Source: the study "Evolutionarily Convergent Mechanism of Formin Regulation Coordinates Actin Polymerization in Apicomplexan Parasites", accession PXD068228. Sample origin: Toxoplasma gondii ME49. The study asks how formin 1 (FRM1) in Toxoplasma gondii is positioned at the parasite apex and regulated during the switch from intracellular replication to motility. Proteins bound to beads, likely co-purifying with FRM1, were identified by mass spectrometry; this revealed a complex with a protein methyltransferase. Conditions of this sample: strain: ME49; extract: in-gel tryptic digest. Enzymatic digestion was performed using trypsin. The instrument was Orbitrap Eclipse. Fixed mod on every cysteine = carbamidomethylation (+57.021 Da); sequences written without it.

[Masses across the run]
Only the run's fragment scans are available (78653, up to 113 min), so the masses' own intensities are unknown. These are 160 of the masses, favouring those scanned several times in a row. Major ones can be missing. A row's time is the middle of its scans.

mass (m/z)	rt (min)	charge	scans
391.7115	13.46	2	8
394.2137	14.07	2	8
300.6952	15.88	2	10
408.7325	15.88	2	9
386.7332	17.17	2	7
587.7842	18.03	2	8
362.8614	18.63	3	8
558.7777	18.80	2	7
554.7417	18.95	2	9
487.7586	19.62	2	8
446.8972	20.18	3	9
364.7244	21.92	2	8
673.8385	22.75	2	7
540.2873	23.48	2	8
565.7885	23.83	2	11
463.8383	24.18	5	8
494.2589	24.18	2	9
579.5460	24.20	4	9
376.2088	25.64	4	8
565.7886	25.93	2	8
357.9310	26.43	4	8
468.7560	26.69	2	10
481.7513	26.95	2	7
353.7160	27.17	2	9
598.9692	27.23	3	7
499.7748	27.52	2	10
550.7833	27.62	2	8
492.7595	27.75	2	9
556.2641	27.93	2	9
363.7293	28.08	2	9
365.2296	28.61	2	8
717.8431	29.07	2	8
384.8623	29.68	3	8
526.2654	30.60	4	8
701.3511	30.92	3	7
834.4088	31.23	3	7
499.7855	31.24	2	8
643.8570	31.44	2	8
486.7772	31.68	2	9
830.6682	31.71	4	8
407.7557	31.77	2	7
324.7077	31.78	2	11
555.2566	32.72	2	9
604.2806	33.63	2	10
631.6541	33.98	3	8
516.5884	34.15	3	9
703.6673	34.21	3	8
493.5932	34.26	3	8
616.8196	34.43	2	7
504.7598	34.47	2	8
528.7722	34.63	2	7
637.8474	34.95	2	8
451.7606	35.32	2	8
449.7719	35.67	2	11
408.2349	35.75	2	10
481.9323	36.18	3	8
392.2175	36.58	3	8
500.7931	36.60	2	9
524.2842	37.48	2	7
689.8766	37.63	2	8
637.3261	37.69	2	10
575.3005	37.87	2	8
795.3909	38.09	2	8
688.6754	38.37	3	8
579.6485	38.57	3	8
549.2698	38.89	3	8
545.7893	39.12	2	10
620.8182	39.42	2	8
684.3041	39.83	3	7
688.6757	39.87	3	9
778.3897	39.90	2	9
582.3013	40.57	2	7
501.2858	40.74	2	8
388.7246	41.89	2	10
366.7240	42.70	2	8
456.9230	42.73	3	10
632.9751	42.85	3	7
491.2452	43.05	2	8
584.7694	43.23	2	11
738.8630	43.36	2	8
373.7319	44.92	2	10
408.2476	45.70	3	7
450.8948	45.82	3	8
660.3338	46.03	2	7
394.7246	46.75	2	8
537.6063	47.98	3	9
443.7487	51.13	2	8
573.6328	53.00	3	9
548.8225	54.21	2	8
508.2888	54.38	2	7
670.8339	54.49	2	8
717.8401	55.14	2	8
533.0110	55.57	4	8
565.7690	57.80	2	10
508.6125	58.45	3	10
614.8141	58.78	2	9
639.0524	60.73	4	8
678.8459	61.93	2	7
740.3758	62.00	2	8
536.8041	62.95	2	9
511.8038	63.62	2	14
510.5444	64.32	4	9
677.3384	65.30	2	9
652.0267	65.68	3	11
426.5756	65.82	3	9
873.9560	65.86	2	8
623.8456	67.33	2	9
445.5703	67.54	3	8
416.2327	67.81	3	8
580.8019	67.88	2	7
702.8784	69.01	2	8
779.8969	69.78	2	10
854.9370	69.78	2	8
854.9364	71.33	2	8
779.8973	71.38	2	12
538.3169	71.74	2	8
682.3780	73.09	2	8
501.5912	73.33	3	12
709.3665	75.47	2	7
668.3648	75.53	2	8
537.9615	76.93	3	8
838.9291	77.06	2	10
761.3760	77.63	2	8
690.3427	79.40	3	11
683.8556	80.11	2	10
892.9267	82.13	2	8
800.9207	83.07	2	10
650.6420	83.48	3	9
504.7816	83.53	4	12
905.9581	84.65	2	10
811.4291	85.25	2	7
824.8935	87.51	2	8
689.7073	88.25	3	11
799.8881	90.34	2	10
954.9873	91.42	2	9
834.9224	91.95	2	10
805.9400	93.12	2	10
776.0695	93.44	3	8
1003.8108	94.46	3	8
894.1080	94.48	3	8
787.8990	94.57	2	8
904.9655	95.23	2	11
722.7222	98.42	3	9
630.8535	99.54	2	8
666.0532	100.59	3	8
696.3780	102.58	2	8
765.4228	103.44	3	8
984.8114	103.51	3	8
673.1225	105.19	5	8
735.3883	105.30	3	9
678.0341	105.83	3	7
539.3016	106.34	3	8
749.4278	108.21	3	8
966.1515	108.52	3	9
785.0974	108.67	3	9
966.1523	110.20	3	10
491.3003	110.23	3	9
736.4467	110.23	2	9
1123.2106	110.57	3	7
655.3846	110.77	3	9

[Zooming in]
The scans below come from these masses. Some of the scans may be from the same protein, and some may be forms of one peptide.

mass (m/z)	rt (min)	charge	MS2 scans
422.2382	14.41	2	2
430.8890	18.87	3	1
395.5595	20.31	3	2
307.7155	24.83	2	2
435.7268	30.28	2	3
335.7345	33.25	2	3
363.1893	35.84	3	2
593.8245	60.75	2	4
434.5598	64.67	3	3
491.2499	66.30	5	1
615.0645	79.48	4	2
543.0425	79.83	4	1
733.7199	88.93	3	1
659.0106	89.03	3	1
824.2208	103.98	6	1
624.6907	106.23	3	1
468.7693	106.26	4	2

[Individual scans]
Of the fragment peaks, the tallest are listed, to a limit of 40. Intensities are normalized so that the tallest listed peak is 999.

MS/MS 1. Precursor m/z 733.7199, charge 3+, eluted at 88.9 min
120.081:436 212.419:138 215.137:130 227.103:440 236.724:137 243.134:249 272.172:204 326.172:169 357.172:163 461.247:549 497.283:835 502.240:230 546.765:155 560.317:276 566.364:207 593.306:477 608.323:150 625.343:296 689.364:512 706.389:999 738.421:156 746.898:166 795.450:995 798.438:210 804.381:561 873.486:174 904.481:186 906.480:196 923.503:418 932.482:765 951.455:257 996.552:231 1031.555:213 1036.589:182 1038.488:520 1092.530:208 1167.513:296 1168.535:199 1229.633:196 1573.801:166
Fragment annotation: 215.14 a(2), 243.13 b(2), 272.17 y(2), 497.28 y(5), 625.34 y(6), 738.42 y(7), 795.45 y(8), 906.48 y(9)-NH3, 923.50 y(9), 1036.59 y(10), 1092.53 b(11)
Best hit: LEGSYDAITAAALQGIQPGAPR
Assignment confidence: 0.90
Source protein: Dolichyl-diphosphooligosaccharide--protein glycosyltransferase subunit 1 (TGME49_202572, S8GNS1)

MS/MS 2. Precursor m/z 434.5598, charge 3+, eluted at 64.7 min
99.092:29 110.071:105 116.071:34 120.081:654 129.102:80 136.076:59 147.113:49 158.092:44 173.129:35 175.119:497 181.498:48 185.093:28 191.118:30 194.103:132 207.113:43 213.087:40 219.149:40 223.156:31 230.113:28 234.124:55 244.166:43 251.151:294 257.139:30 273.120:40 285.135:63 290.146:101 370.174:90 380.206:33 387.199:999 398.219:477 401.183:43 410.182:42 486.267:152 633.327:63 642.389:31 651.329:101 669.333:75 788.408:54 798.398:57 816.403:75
Fragment annotation: 110.07 immonium H, 120.08 immonium F, 158.09 y(1)-NH3, 175.12 y(1), 185.09 PS internal, 194.10 y(3)^2+, 213.09 PD internal, 223.16 a(2), 251.15 b(2), 257.14 HF-CO internal, 273.12 y(2)-NH3, 285.14 HF internal, 290.15 y(2), 370.17 y(3)-NH3, 380.21 b(3)-H2O, 387.20 y(3), 398.22 b(3), 486.27 y(4), 651.33 b(6)-H2O, 669.33 b(6), 788.41 a(7), 798.40 b(7)-H2O, 816.40 b(7)
Best hit: LHFPSSFVPDR
Assignment confidence: 0.99
Source protein: Dolichyl-diphosphooligosaccharide--protein glycosyltransferase subunit 1 (TGME49_202572, S8GNS1)

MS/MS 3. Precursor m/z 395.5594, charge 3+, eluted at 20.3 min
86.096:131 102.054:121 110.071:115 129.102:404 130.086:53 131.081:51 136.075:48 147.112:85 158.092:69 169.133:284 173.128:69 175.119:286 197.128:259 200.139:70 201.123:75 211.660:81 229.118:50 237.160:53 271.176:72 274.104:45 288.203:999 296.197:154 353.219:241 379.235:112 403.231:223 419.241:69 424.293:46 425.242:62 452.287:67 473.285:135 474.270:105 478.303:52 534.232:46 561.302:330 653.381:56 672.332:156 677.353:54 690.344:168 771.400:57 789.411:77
Fragment annotation: 86.10 immonium L/I, 102.05 immonium E, 158.09 y(1)-NH3, 169.13 PV-CO internal, 175.12 y(1), 197.13 PV internal, 200.14 b(2), 201.12 VE-CO internal, 229.12 VE internal, 271.18 y(2)-NH3, 274.10 SAD internal, 288.20 y(2), 296.20 PVV internal, 379.24 b(4)-NH3, 403.23 y(3), 424.29 KPVV internal, 425.24 PVVE internal, 474.27 y(4), 478.30 b(5)-NH3, 561.30 y(5), 672.33 y(6)-H2O, 690.34 y(6), 771.40 y(7)-H2O, 789.41 y(7)
Best hit: AKPVVESADLR
Assignment confidence: 0.98
Source protein: Dolichyl-diphosphooligosaccharide--protein glycosyltransferase subunit 1 (TGME49_202572, S8GNS1)

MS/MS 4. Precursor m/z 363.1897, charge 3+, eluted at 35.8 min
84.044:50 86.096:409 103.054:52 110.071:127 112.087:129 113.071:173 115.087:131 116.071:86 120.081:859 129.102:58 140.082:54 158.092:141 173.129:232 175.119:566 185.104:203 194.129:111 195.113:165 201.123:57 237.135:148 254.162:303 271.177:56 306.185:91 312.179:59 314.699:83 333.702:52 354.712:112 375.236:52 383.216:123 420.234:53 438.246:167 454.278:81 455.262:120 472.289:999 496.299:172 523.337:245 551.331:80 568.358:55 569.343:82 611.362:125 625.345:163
Fragment annotation: 84.04 immonium E-H2O, 86.10 immonium L/I, 110.07 immonium H, 112.09 immonium R-NH3, 120.08 immonium F, 158.09 y(1)-NH3, 175.12 y(1), 312.18 y(2), 383.22 y(3), 496.30 y(4), 625.35 y(5)
Best hit: FDSLEIAHR
Assignment confidence: 0.99
Source protein: Dolichyl-diphosphooligosaccharide--protein glycosyltransferase subunit 1 (TGME49_202572, S8GNS1)

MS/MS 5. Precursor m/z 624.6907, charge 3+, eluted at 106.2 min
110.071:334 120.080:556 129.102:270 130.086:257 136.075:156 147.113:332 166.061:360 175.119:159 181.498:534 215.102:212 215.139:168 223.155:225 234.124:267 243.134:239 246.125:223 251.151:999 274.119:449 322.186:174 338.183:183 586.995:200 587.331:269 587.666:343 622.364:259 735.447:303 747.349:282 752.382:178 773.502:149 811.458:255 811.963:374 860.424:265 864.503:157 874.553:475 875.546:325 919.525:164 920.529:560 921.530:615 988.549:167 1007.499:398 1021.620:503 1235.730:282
Fragment annotation: 110.07 immonium H, 120.08 immonium F, 129.10 y(1)-H2O, 130.09 y(1)-NH3, 147.11 y(1), 223.16 a(2), 251.15 b(2), 338.18 b(3), 587.00 y(14)^3+, 587.33 y(14)^3+ 13C, 587.67 y(14)^3+ 13C2, 752.38 b(6), 773.50 y(6), 811.46 y(13)^2+, 811.96 y(13)^2+ 13C, 874.55 y(7), 1021.62 y(8), 1235.73 y(10)
Best hit: LHSWLDVFTFRPLLK
Assignment confidence: 0.99
Source protein: Dolichyl-diphosphooligosaccharide--protein glycosyltransferase subunit 1 (TGME49_202572, S8GNS1)

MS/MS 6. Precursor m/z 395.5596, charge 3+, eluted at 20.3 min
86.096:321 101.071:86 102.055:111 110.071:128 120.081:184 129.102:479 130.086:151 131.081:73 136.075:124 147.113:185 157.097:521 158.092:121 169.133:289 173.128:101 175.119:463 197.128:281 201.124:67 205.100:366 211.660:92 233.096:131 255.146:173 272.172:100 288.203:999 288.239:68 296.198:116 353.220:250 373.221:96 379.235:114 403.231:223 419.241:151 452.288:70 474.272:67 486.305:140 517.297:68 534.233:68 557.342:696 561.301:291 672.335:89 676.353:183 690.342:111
The same precursor as scan 3 and at about the same time. Recurring here: that scan's y(1), y(2), y(3), y(4), y(5) and y(6).
Fragment annotation: 86.10 immonium L/I, 102.06 immonium E, 158.09 y(1)-NH3, 175.12 y(1), 288.20 y(2), 296.20 PVV internal, 379.24 b(4)-NH3, 403.23 y(3), 474.27 y(4), 561.30 y(5), 672.34 y(6)-H2O, 690.34 y(6)
Best hit: AKPVVESADLR
Assignment confidence: 0.99
Source protein: Dolichyl-diphosphooligosaccharide--protein glycosyltransferase subunit 1 (TGME49_202572, S8GNS1)

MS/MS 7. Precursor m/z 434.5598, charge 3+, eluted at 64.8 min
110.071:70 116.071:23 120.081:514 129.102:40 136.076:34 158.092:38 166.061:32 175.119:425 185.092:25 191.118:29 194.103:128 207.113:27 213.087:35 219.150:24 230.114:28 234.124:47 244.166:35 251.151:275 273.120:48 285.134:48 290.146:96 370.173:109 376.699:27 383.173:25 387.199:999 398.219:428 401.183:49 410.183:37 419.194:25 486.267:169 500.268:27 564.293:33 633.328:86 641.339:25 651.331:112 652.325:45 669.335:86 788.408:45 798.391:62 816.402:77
Same precursor as scan 2 and at about the same time. The peaks in common include scan 2's b(3), b(6), b(7), y(1), y(2), y(3), y(3)^2+ and y(4).
Fragment annotation: 110.07 immonium H, 120.08 immonium F, 158.09 y(1)-NH3, 175.12 y(1), 185.09 PS internal, 194.10 y(3)^2+, 213.09 PD internal, 251.15 b(2), 273.12 y(2)-NH3, 285.13 HF internal, 290.15 y(2), 370.17 y(3)-NH3, 387.20 y(3), 398.22 b(3), 419.19 FPSS internal, 486.27 y(4), 564.29 b(5)-H2O, 641.34 a(6), 651.33 b(6)-H2O, 669.34 b(6), 788.41 a(7), 798.39 b(7)-H2O, 816.40 b(7)
Best hit: LHFPSSFVPDR
Assignment confidence: 0.99
Source protein: Dolichyl-diphosphooligosaccharide--protein glycosyltransferase subunit 1 (TGME49_202572, S8GNS1)

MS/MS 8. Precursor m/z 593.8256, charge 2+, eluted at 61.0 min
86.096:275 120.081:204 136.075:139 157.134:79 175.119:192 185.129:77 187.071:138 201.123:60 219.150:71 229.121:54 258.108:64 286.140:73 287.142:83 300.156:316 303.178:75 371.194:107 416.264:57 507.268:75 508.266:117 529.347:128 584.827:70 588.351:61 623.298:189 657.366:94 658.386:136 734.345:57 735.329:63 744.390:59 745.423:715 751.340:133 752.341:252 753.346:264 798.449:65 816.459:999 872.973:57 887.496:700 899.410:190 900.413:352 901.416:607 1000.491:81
Fragment annotation: 86.10 immonium L/I, 157.13 LA-CO internal, 175.12 y(1), 185.13 LA internal, 187.07 b(2), 300.16 b(3), 303.18 y(2), 371.19 b(4), 416.26 y(3), 529.35 y(4), 584.83 precursor-H2O^2+, 658.39 y(5), 745.42 y(6), 798.45 y(7)-H2O, 816.46 y(7), 887.50 y(8)
Best hit: ADLAASELLQR
Assignment confidence: 0.99
Source protein: Dolichyl-diphosphooligosaccharide--protein glycosyltransferase subunit 1 (TGME49_202572, S8GNS1)

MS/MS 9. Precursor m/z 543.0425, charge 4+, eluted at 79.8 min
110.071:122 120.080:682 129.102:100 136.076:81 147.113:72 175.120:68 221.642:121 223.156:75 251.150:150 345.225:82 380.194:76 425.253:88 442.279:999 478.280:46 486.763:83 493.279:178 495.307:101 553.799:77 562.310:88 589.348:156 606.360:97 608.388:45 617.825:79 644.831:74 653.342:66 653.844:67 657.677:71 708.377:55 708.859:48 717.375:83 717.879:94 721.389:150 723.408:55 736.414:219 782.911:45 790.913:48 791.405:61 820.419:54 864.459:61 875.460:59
Fragment annotation: 110.07 immonium H, 120.08 immonium F, 175.12 y(1), 221.64 y(4)^2+, 223.16 a(2), 251.15 b(2), 345.23 y(3), 380.19 b(3), 425.25 b(7)^2+, 442.28 y(4), 493.28 b(4), 553.80 b(9)^2+, 589.35 y(5), 606.36 b(5), 617.83 b(10)^2+, 644.83 b(11)-NH3^2+, 653.34 b(11)^2+, 653.84 b(11)^2+ 13C, 708.38 b(12)-H2O^2+, 708.86 b(12)-NH3^2+, 717.38 b(12)^2+, 717.88 b(12)^2+ 13C, 721.39 b(6), 736.41 y(6), 790.91 b(13)^2+
Best hit: HLELLDKEQQAQFFPGLR
Assignment confidence: 0.99
Source protein: Dolichyl-diphosphooligosaccharide--protein glycosyltransferase subunit 1 (TGME49_202572, S8GNS1)

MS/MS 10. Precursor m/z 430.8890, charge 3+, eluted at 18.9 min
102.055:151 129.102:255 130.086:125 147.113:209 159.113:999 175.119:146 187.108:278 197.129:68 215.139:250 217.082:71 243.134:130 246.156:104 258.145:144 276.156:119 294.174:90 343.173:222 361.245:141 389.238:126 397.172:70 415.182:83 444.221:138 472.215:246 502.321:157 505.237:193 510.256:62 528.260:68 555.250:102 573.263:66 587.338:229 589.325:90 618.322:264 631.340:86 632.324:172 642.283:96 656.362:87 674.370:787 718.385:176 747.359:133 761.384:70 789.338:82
Fragment annotation: 102.06 immonium E, 129.10 y(1)-H2O, 130.09 y(1)-NH3, 147.11 y(1), 258.15 y(2)-H2O, 276.16 y(2), 343.17 b(3), 389.24 y(3), 444.22 a(4), 472.22 b(4), 502.32 y(4), 555.25 b(5)-H2O, 573.26 b(5), 642.28 b(6)-H2O, 789.34 b(7)
Best hit: RGEETSEILEK
Assignment confidence: 0.99
Source protein: Dolichyl-diphosphooligosaccharide--protein glycosyltransferase subunit 1 (TGME49_202572, S8GNS1)

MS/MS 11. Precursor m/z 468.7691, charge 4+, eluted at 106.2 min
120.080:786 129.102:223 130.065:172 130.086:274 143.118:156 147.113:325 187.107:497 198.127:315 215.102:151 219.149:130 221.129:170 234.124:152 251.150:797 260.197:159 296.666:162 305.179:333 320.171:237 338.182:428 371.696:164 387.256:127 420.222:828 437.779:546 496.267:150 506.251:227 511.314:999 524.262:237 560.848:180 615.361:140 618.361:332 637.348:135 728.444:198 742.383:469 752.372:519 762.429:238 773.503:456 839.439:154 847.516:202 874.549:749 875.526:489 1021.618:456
The same neutral mass as scan 5, at another charge and at about the same time. Recurring here: scan 5's b(2), b(3), b(6), y(1), y(6), y(7) and y(8).
Fragment annotation: 120.08 immonium F, 129.10 y(1)-H2O, 130.09 y(1)-NH3, 147.11 y(1), 187.11 DV-CO internal, 215.10 DV internal, 251.15 b(2), 260.20 y(2), 320.17 b(3)-H2O, 338.18 b(3), 387.26 y(6)^2+, 437.78 y(7)^2+, 496.27 a(4), 506.25 b(4)-H2O, 511.31 y(8)^2+, 524.26 b(4), 560.85 y(9)^2+, 618.36 y(10)^2+, 637.35 b(5), 752.37 b(6), 773.50 y(6), 874.55 y(7), 1021.62 y(8)
Best hit: LHSWLDVFTFRPLLK
Assignment confidence: 0.99
Source protein: Dolichyl-diphosphooligosaccharide--protein glycosyltransferase subunit 1 (TGME49_202572, S8GNS1)

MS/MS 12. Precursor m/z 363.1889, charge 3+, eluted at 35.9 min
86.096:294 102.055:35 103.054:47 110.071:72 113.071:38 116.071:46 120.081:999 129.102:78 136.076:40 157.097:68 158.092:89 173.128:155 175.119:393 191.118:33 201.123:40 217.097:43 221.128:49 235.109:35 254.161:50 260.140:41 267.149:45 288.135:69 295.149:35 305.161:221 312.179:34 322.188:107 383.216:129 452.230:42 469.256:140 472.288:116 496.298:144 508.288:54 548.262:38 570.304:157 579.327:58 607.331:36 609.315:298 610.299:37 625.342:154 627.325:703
The same precursor as scan 4 and at about the same time. Recurring here: scan 4's y(1), y(2), y(3), y(4) and y(5).
Fragment annotation: 86.10 immonium L/I, 102.06 immonium E, 110.07 immonium H, 120.08 immonium F, 158.09 y(1)-NH3, 173.13 SL-CO internal, 175.12 y(1), 201.12 SL internal, 235.11 a(2), 295.15 y(2)-NH3, 312.18 y(2), 322.19 IAH internal, 383.22 y(3), 496.30 y(4), 607.33 y(5)-H2O, 625.34 y(5)
Best hit: FDSLEIAHR
Assignment confidence: 0.98
Source protein: Dolichyl-diphosphooligosaccharide--protein glycosyltransferase subunit 1 (TGME49_202572, S8GNS1)

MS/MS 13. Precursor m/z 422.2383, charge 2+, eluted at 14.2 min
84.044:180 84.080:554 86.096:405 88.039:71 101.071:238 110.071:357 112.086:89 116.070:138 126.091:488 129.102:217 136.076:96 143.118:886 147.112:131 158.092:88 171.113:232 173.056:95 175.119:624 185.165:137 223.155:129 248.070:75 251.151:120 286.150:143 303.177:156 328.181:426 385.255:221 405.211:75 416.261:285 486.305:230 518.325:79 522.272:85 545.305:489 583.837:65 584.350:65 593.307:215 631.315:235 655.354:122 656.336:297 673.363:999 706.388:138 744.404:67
Fragment annotation: 84.04 immonium E-H2O, 86.10 immonium L/I, 101.07 immonium Q, 112.09 immonium R-NH3, 143.12 a(2), 158.09 y(1)-NH3, 171.11 b(2), 175.12 y(1), 286.15 y(2)-NH3, 303.18 y(2), 328.18 y(5)-H2O^2+, 416.26 y(3), 545.31 y(4), 655.35 y(5)-H2O, 656.34 y(5)-NH3, 673.36 y(5)
Best hit: AVQELQR
Assignment confidence: 0.99
Source protein: Dolichyl-diphosphooligosaccharide--protein glycosyltransferase subunit 1 (TGME49_202572, S8GNS1)

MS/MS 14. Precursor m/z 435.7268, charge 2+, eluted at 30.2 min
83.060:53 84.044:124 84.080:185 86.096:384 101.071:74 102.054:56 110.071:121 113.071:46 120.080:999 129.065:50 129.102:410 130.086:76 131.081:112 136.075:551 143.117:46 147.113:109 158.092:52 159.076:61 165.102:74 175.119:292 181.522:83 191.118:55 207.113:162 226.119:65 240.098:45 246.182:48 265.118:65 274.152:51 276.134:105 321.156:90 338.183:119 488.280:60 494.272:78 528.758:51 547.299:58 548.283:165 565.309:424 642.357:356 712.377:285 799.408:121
Fragment annotation: 84.04 immonium Q-NH3, 101.07 immonium Q, 120.08 immonium F, 131.08 a(2), 136.08 immonium Y, 158.09 y(1)-NH3, 159.08 b(2), 175.12 y(1), 276.13 FQ internal, 321.16 y(2)-NH3, 338.18 y(2), 547.30 y(4)-H2O, 548.28 y(4)-NH3, 565.31 y(4), 712.38 y(5), 799.41 y(6)
Best hit: ASFQVYR
Assignment confidence: 0.99
Source protein: Dolichyl-diphosphooligosaccharide--protein glycosyltransferase subunit 1 (TGME49_202572, S8GNS1)

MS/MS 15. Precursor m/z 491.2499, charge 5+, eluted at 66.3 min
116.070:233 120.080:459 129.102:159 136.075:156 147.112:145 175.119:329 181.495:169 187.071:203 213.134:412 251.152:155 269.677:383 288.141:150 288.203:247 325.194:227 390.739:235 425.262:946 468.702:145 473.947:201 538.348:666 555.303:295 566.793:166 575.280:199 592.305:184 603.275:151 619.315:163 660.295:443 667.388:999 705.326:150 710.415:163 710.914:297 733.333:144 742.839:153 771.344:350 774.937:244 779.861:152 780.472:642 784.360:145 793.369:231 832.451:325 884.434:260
Fragment annotation: 175.12 y(1), 187.07 EG internal, 213.13 y(3)^2+, 251.15 LH internal, 269.68 y(4)^2+, 288.20 y(2), 325.19 y(5)-H2O^2+, 390.74 y(6)^2+, 425.26 y(3), 473.95 y(11)^3+, 538.35 y(4), 555.30 y(13)^3+, 575.28 a(5), 603.28 b(5), 660.30 b(6), 667.39 y(5), 710.42 y(11)^2+, 774.94 y(12)^2+, 780.47 y(6), 832.45 y(13)^2+
Best hit: STREEGEDECRPLLLELHLR
Assignment confidence: 0.99
Source protein: Dolichyl-diphosphooligosaccharide--protein glycosyltransferase subunit 1 (TGME49_202572, S8GNS1)

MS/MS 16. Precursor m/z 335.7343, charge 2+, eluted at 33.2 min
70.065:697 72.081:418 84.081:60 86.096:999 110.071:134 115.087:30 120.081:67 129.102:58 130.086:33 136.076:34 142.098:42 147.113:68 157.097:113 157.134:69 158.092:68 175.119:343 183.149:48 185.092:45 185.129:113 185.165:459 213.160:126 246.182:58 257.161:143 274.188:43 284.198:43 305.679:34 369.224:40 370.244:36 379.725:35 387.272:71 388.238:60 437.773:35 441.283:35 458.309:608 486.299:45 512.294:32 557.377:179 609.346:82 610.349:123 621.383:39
Fragment annotation: nothing assigned
Best hit: not identified

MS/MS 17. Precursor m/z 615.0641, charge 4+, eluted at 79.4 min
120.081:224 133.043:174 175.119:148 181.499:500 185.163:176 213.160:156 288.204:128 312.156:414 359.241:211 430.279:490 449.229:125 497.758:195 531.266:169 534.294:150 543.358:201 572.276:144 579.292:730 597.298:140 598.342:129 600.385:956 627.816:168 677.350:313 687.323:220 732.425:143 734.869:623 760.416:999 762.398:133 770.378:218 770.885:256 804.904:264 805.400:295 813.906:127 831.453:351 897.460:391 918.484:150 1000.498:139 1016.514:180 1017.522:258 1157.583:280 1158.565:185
Fragment annotation: 133.04 immonium C(cam), 175.12 y(1), 288.20 y(2), 312.16 PVD internal, 359.24 y(3), 430.28 y(4), 449.23 b(8)^2+, 497.76 b(9)^2+, 543.36 y(5), 572.28 PYPVD internal, 579.29 b(10)^2+, 600.39 y(6), 627.82 b(11)^2+, 677.35 b(12)^2+, 687.32 b(6), 734.87 b(13)^2+, 760.42 y(7), 770.38 b(14)^2+, 770.89 b(14)^2+ 13C, 804.90 b(15)-H2O^2+, 805.40 b(15)-H2O^2+ 13C, 813.91 b(15)^2+, 831.45 y(8), 897.46 b(8), 918.48 y(9), 1157.58 b(10)
Best hit: SPDLHHPLPYPVDASACGLAALR
Assignment confidence: 0.99
Source protein: Dolichyl-diphosphooligosaccharide--protein glycosyltransferase subunit 1 (TGME49_202572, S8GNS1)

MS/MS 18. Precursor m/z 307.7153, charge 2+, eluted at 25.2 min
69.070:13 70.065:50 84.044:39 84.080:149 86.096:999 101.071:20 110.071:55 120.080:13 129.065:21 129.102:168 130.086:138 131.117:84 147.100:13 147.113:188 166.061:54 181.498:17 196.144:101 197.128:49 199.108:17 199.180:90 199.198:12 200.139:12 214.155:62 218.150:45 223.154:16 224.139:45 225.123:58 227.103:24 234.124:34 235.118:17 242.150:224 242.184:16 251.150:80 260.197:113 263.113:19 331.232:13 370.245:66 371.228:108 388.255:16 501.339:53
Fragment annotation: nothing assigned
Best hit: unassigned

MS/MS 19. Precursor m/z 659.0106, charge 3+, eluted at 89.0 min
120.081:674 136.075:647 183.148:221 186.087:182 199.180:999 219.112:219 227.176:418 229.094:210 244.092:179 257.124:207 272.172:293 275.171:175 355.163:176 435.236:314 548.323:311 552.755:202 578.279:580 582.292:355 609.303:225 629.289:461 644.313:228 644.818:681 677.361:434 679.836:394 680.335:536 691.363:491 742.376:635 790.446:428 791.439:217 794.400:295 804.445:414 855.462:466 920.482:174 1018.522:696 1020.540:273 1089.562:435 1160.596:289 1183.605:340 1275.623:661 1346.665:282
Fragment annotation: 136.08 immonium Y, 272.17 y(2), 355.16 GPEA internal, 435.24 y(3), 548.32 y(4), 582.29 b(6), 677.36 y(5), 790.45 y(6), 1020.54 y(8), 1183.61 y(9)
Best hit: VGPEAQPIYTELELYPR
Assignment confidence: 0.99
Source protein: Dolichyl-diphosphooligosaccharide--protein glycosyltransferase subunit 1 (TGME49_202572, S8GNS1)
Likely interfering peptide: LLFANAADAAYLLSEEHK/3 at m/z 659.34, with 227.18 b(2), 629.29 y(5), 742.38 y(6), 855.46 y(7), 1018.52 y(8), 1089.56 y(9), 1160.60 y(10), 1275.62 y(11), 1346.67 y(12)

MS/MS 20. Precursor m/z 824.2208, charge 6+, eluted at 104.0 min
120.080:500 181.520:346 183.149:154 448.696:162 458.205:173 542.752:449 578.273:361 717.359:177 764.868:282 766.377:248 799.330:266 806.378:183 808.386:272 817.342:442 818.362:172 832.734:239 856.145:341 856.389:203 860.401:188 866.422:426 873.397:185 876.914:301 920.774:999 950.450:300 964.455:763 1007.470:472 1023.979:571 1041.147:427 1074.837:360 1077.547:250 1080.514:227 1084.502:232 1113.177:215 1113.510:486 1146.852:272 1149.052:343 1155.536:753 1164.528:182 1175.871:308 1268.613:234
Fragment annotation: nothing assigned
Best hit: none found

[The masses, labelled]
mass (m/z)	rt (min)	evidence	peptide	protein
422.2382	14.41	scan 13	AVQELQR	Dolichyl-diphosphooligosaccharide--protein glycosyltransferase subunit 1 (S8GNS1)
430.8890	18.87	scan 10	RGEETSEILEK	Dolichyl-diphosphooligosaccharide--protein glycosyltransferase subunit 1 (S8GNS1)
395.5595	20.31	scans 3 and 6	AKPVVESADLR	Dolichyl-diphosphooligosaccharide--protein glycosyltransferase subunit 1 (S8GNS1)
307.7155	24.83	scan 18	unknown	-
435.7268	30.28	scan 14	ASFQVYR	Dolichyl-diphosphooligosaccharide--protein glycosyltransferase subunit 1 (S8GNS1)
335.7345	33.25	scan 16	unknown	-
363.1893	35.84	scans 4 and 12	FDSLEIAHR	Dolichyl-diphosphooligosaccharide--protein glycosyltransferase subunit 1 (S8GNS1)
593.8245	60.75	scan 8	ADLAASELLQR	Dolichyl-diphosphooligosaccharide--protein glycosyltransferase subunit 1 (S8GNS1)
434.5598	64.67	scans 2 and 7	LHFPSSFVPDR	Dolichyl-diphosphooligosaccharide--protein glycosyltransferase subunit 1 (S8GNS1)
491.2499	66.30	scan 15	STREEGEDECRPLLLELHLR	Dolichyl-diphosphooligosaccharide--protein glycosyltransferase subunit 1 (S8GNS1)
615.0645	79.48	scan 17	SPDLHHPLPYPVDASACGLAALR	Dolichyl-diphosphooligosaccharide--protein glycosyltransferase subunit 1 (S8GNS1)
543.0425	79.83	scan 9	HLELLDKEQQAQFFPGLR	Dolichyl-diphosphooligosaccharide--protein glycosyltransferase subunit 1 (S8GNS1)
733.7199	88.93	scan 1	LEGSYDAITAAALQGIQPGAPR	Dolichyl-diphosphooligosaccharide--protein glycosyltransferase subunit 1 (S8GNS1)
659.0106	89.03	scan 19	VGPEAQPIYTELELYPR	Dolichyl-diphosphooligosaccharide--protein glycosyltransferase subunit 1 (S8GNS1)
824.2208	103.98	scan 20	unknown	-
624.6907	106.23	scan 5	LHSWLDVFTFRPLLK	Dolichyl-diphosphooligosaccharide--protein glycosyltransferase subunit 1 (S8GNS1)
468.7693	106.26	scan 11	LHSWLDVFTFRPLLK	Dolichyl-diphosphooligosaccharide--protein glycosyltransferase subunit 1 (S8GNS1)

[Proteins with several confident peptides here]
- Scans 1, 2, 3, 4, 5, 6, 7, 8, 9, 10, 11, 12, 13, 14, 15, 17 and 19: 13 peptides of Dolichyl-diphosphooligosaccharide--protein glycosyltransferase subunit 1 (TGME49_202572, S8GNS1). These scans cover residues 196-227, 248-258, 382-401, 551-572, 625-641, 720-745, 868-892, 919-929 and 937-954 of its 959 residues.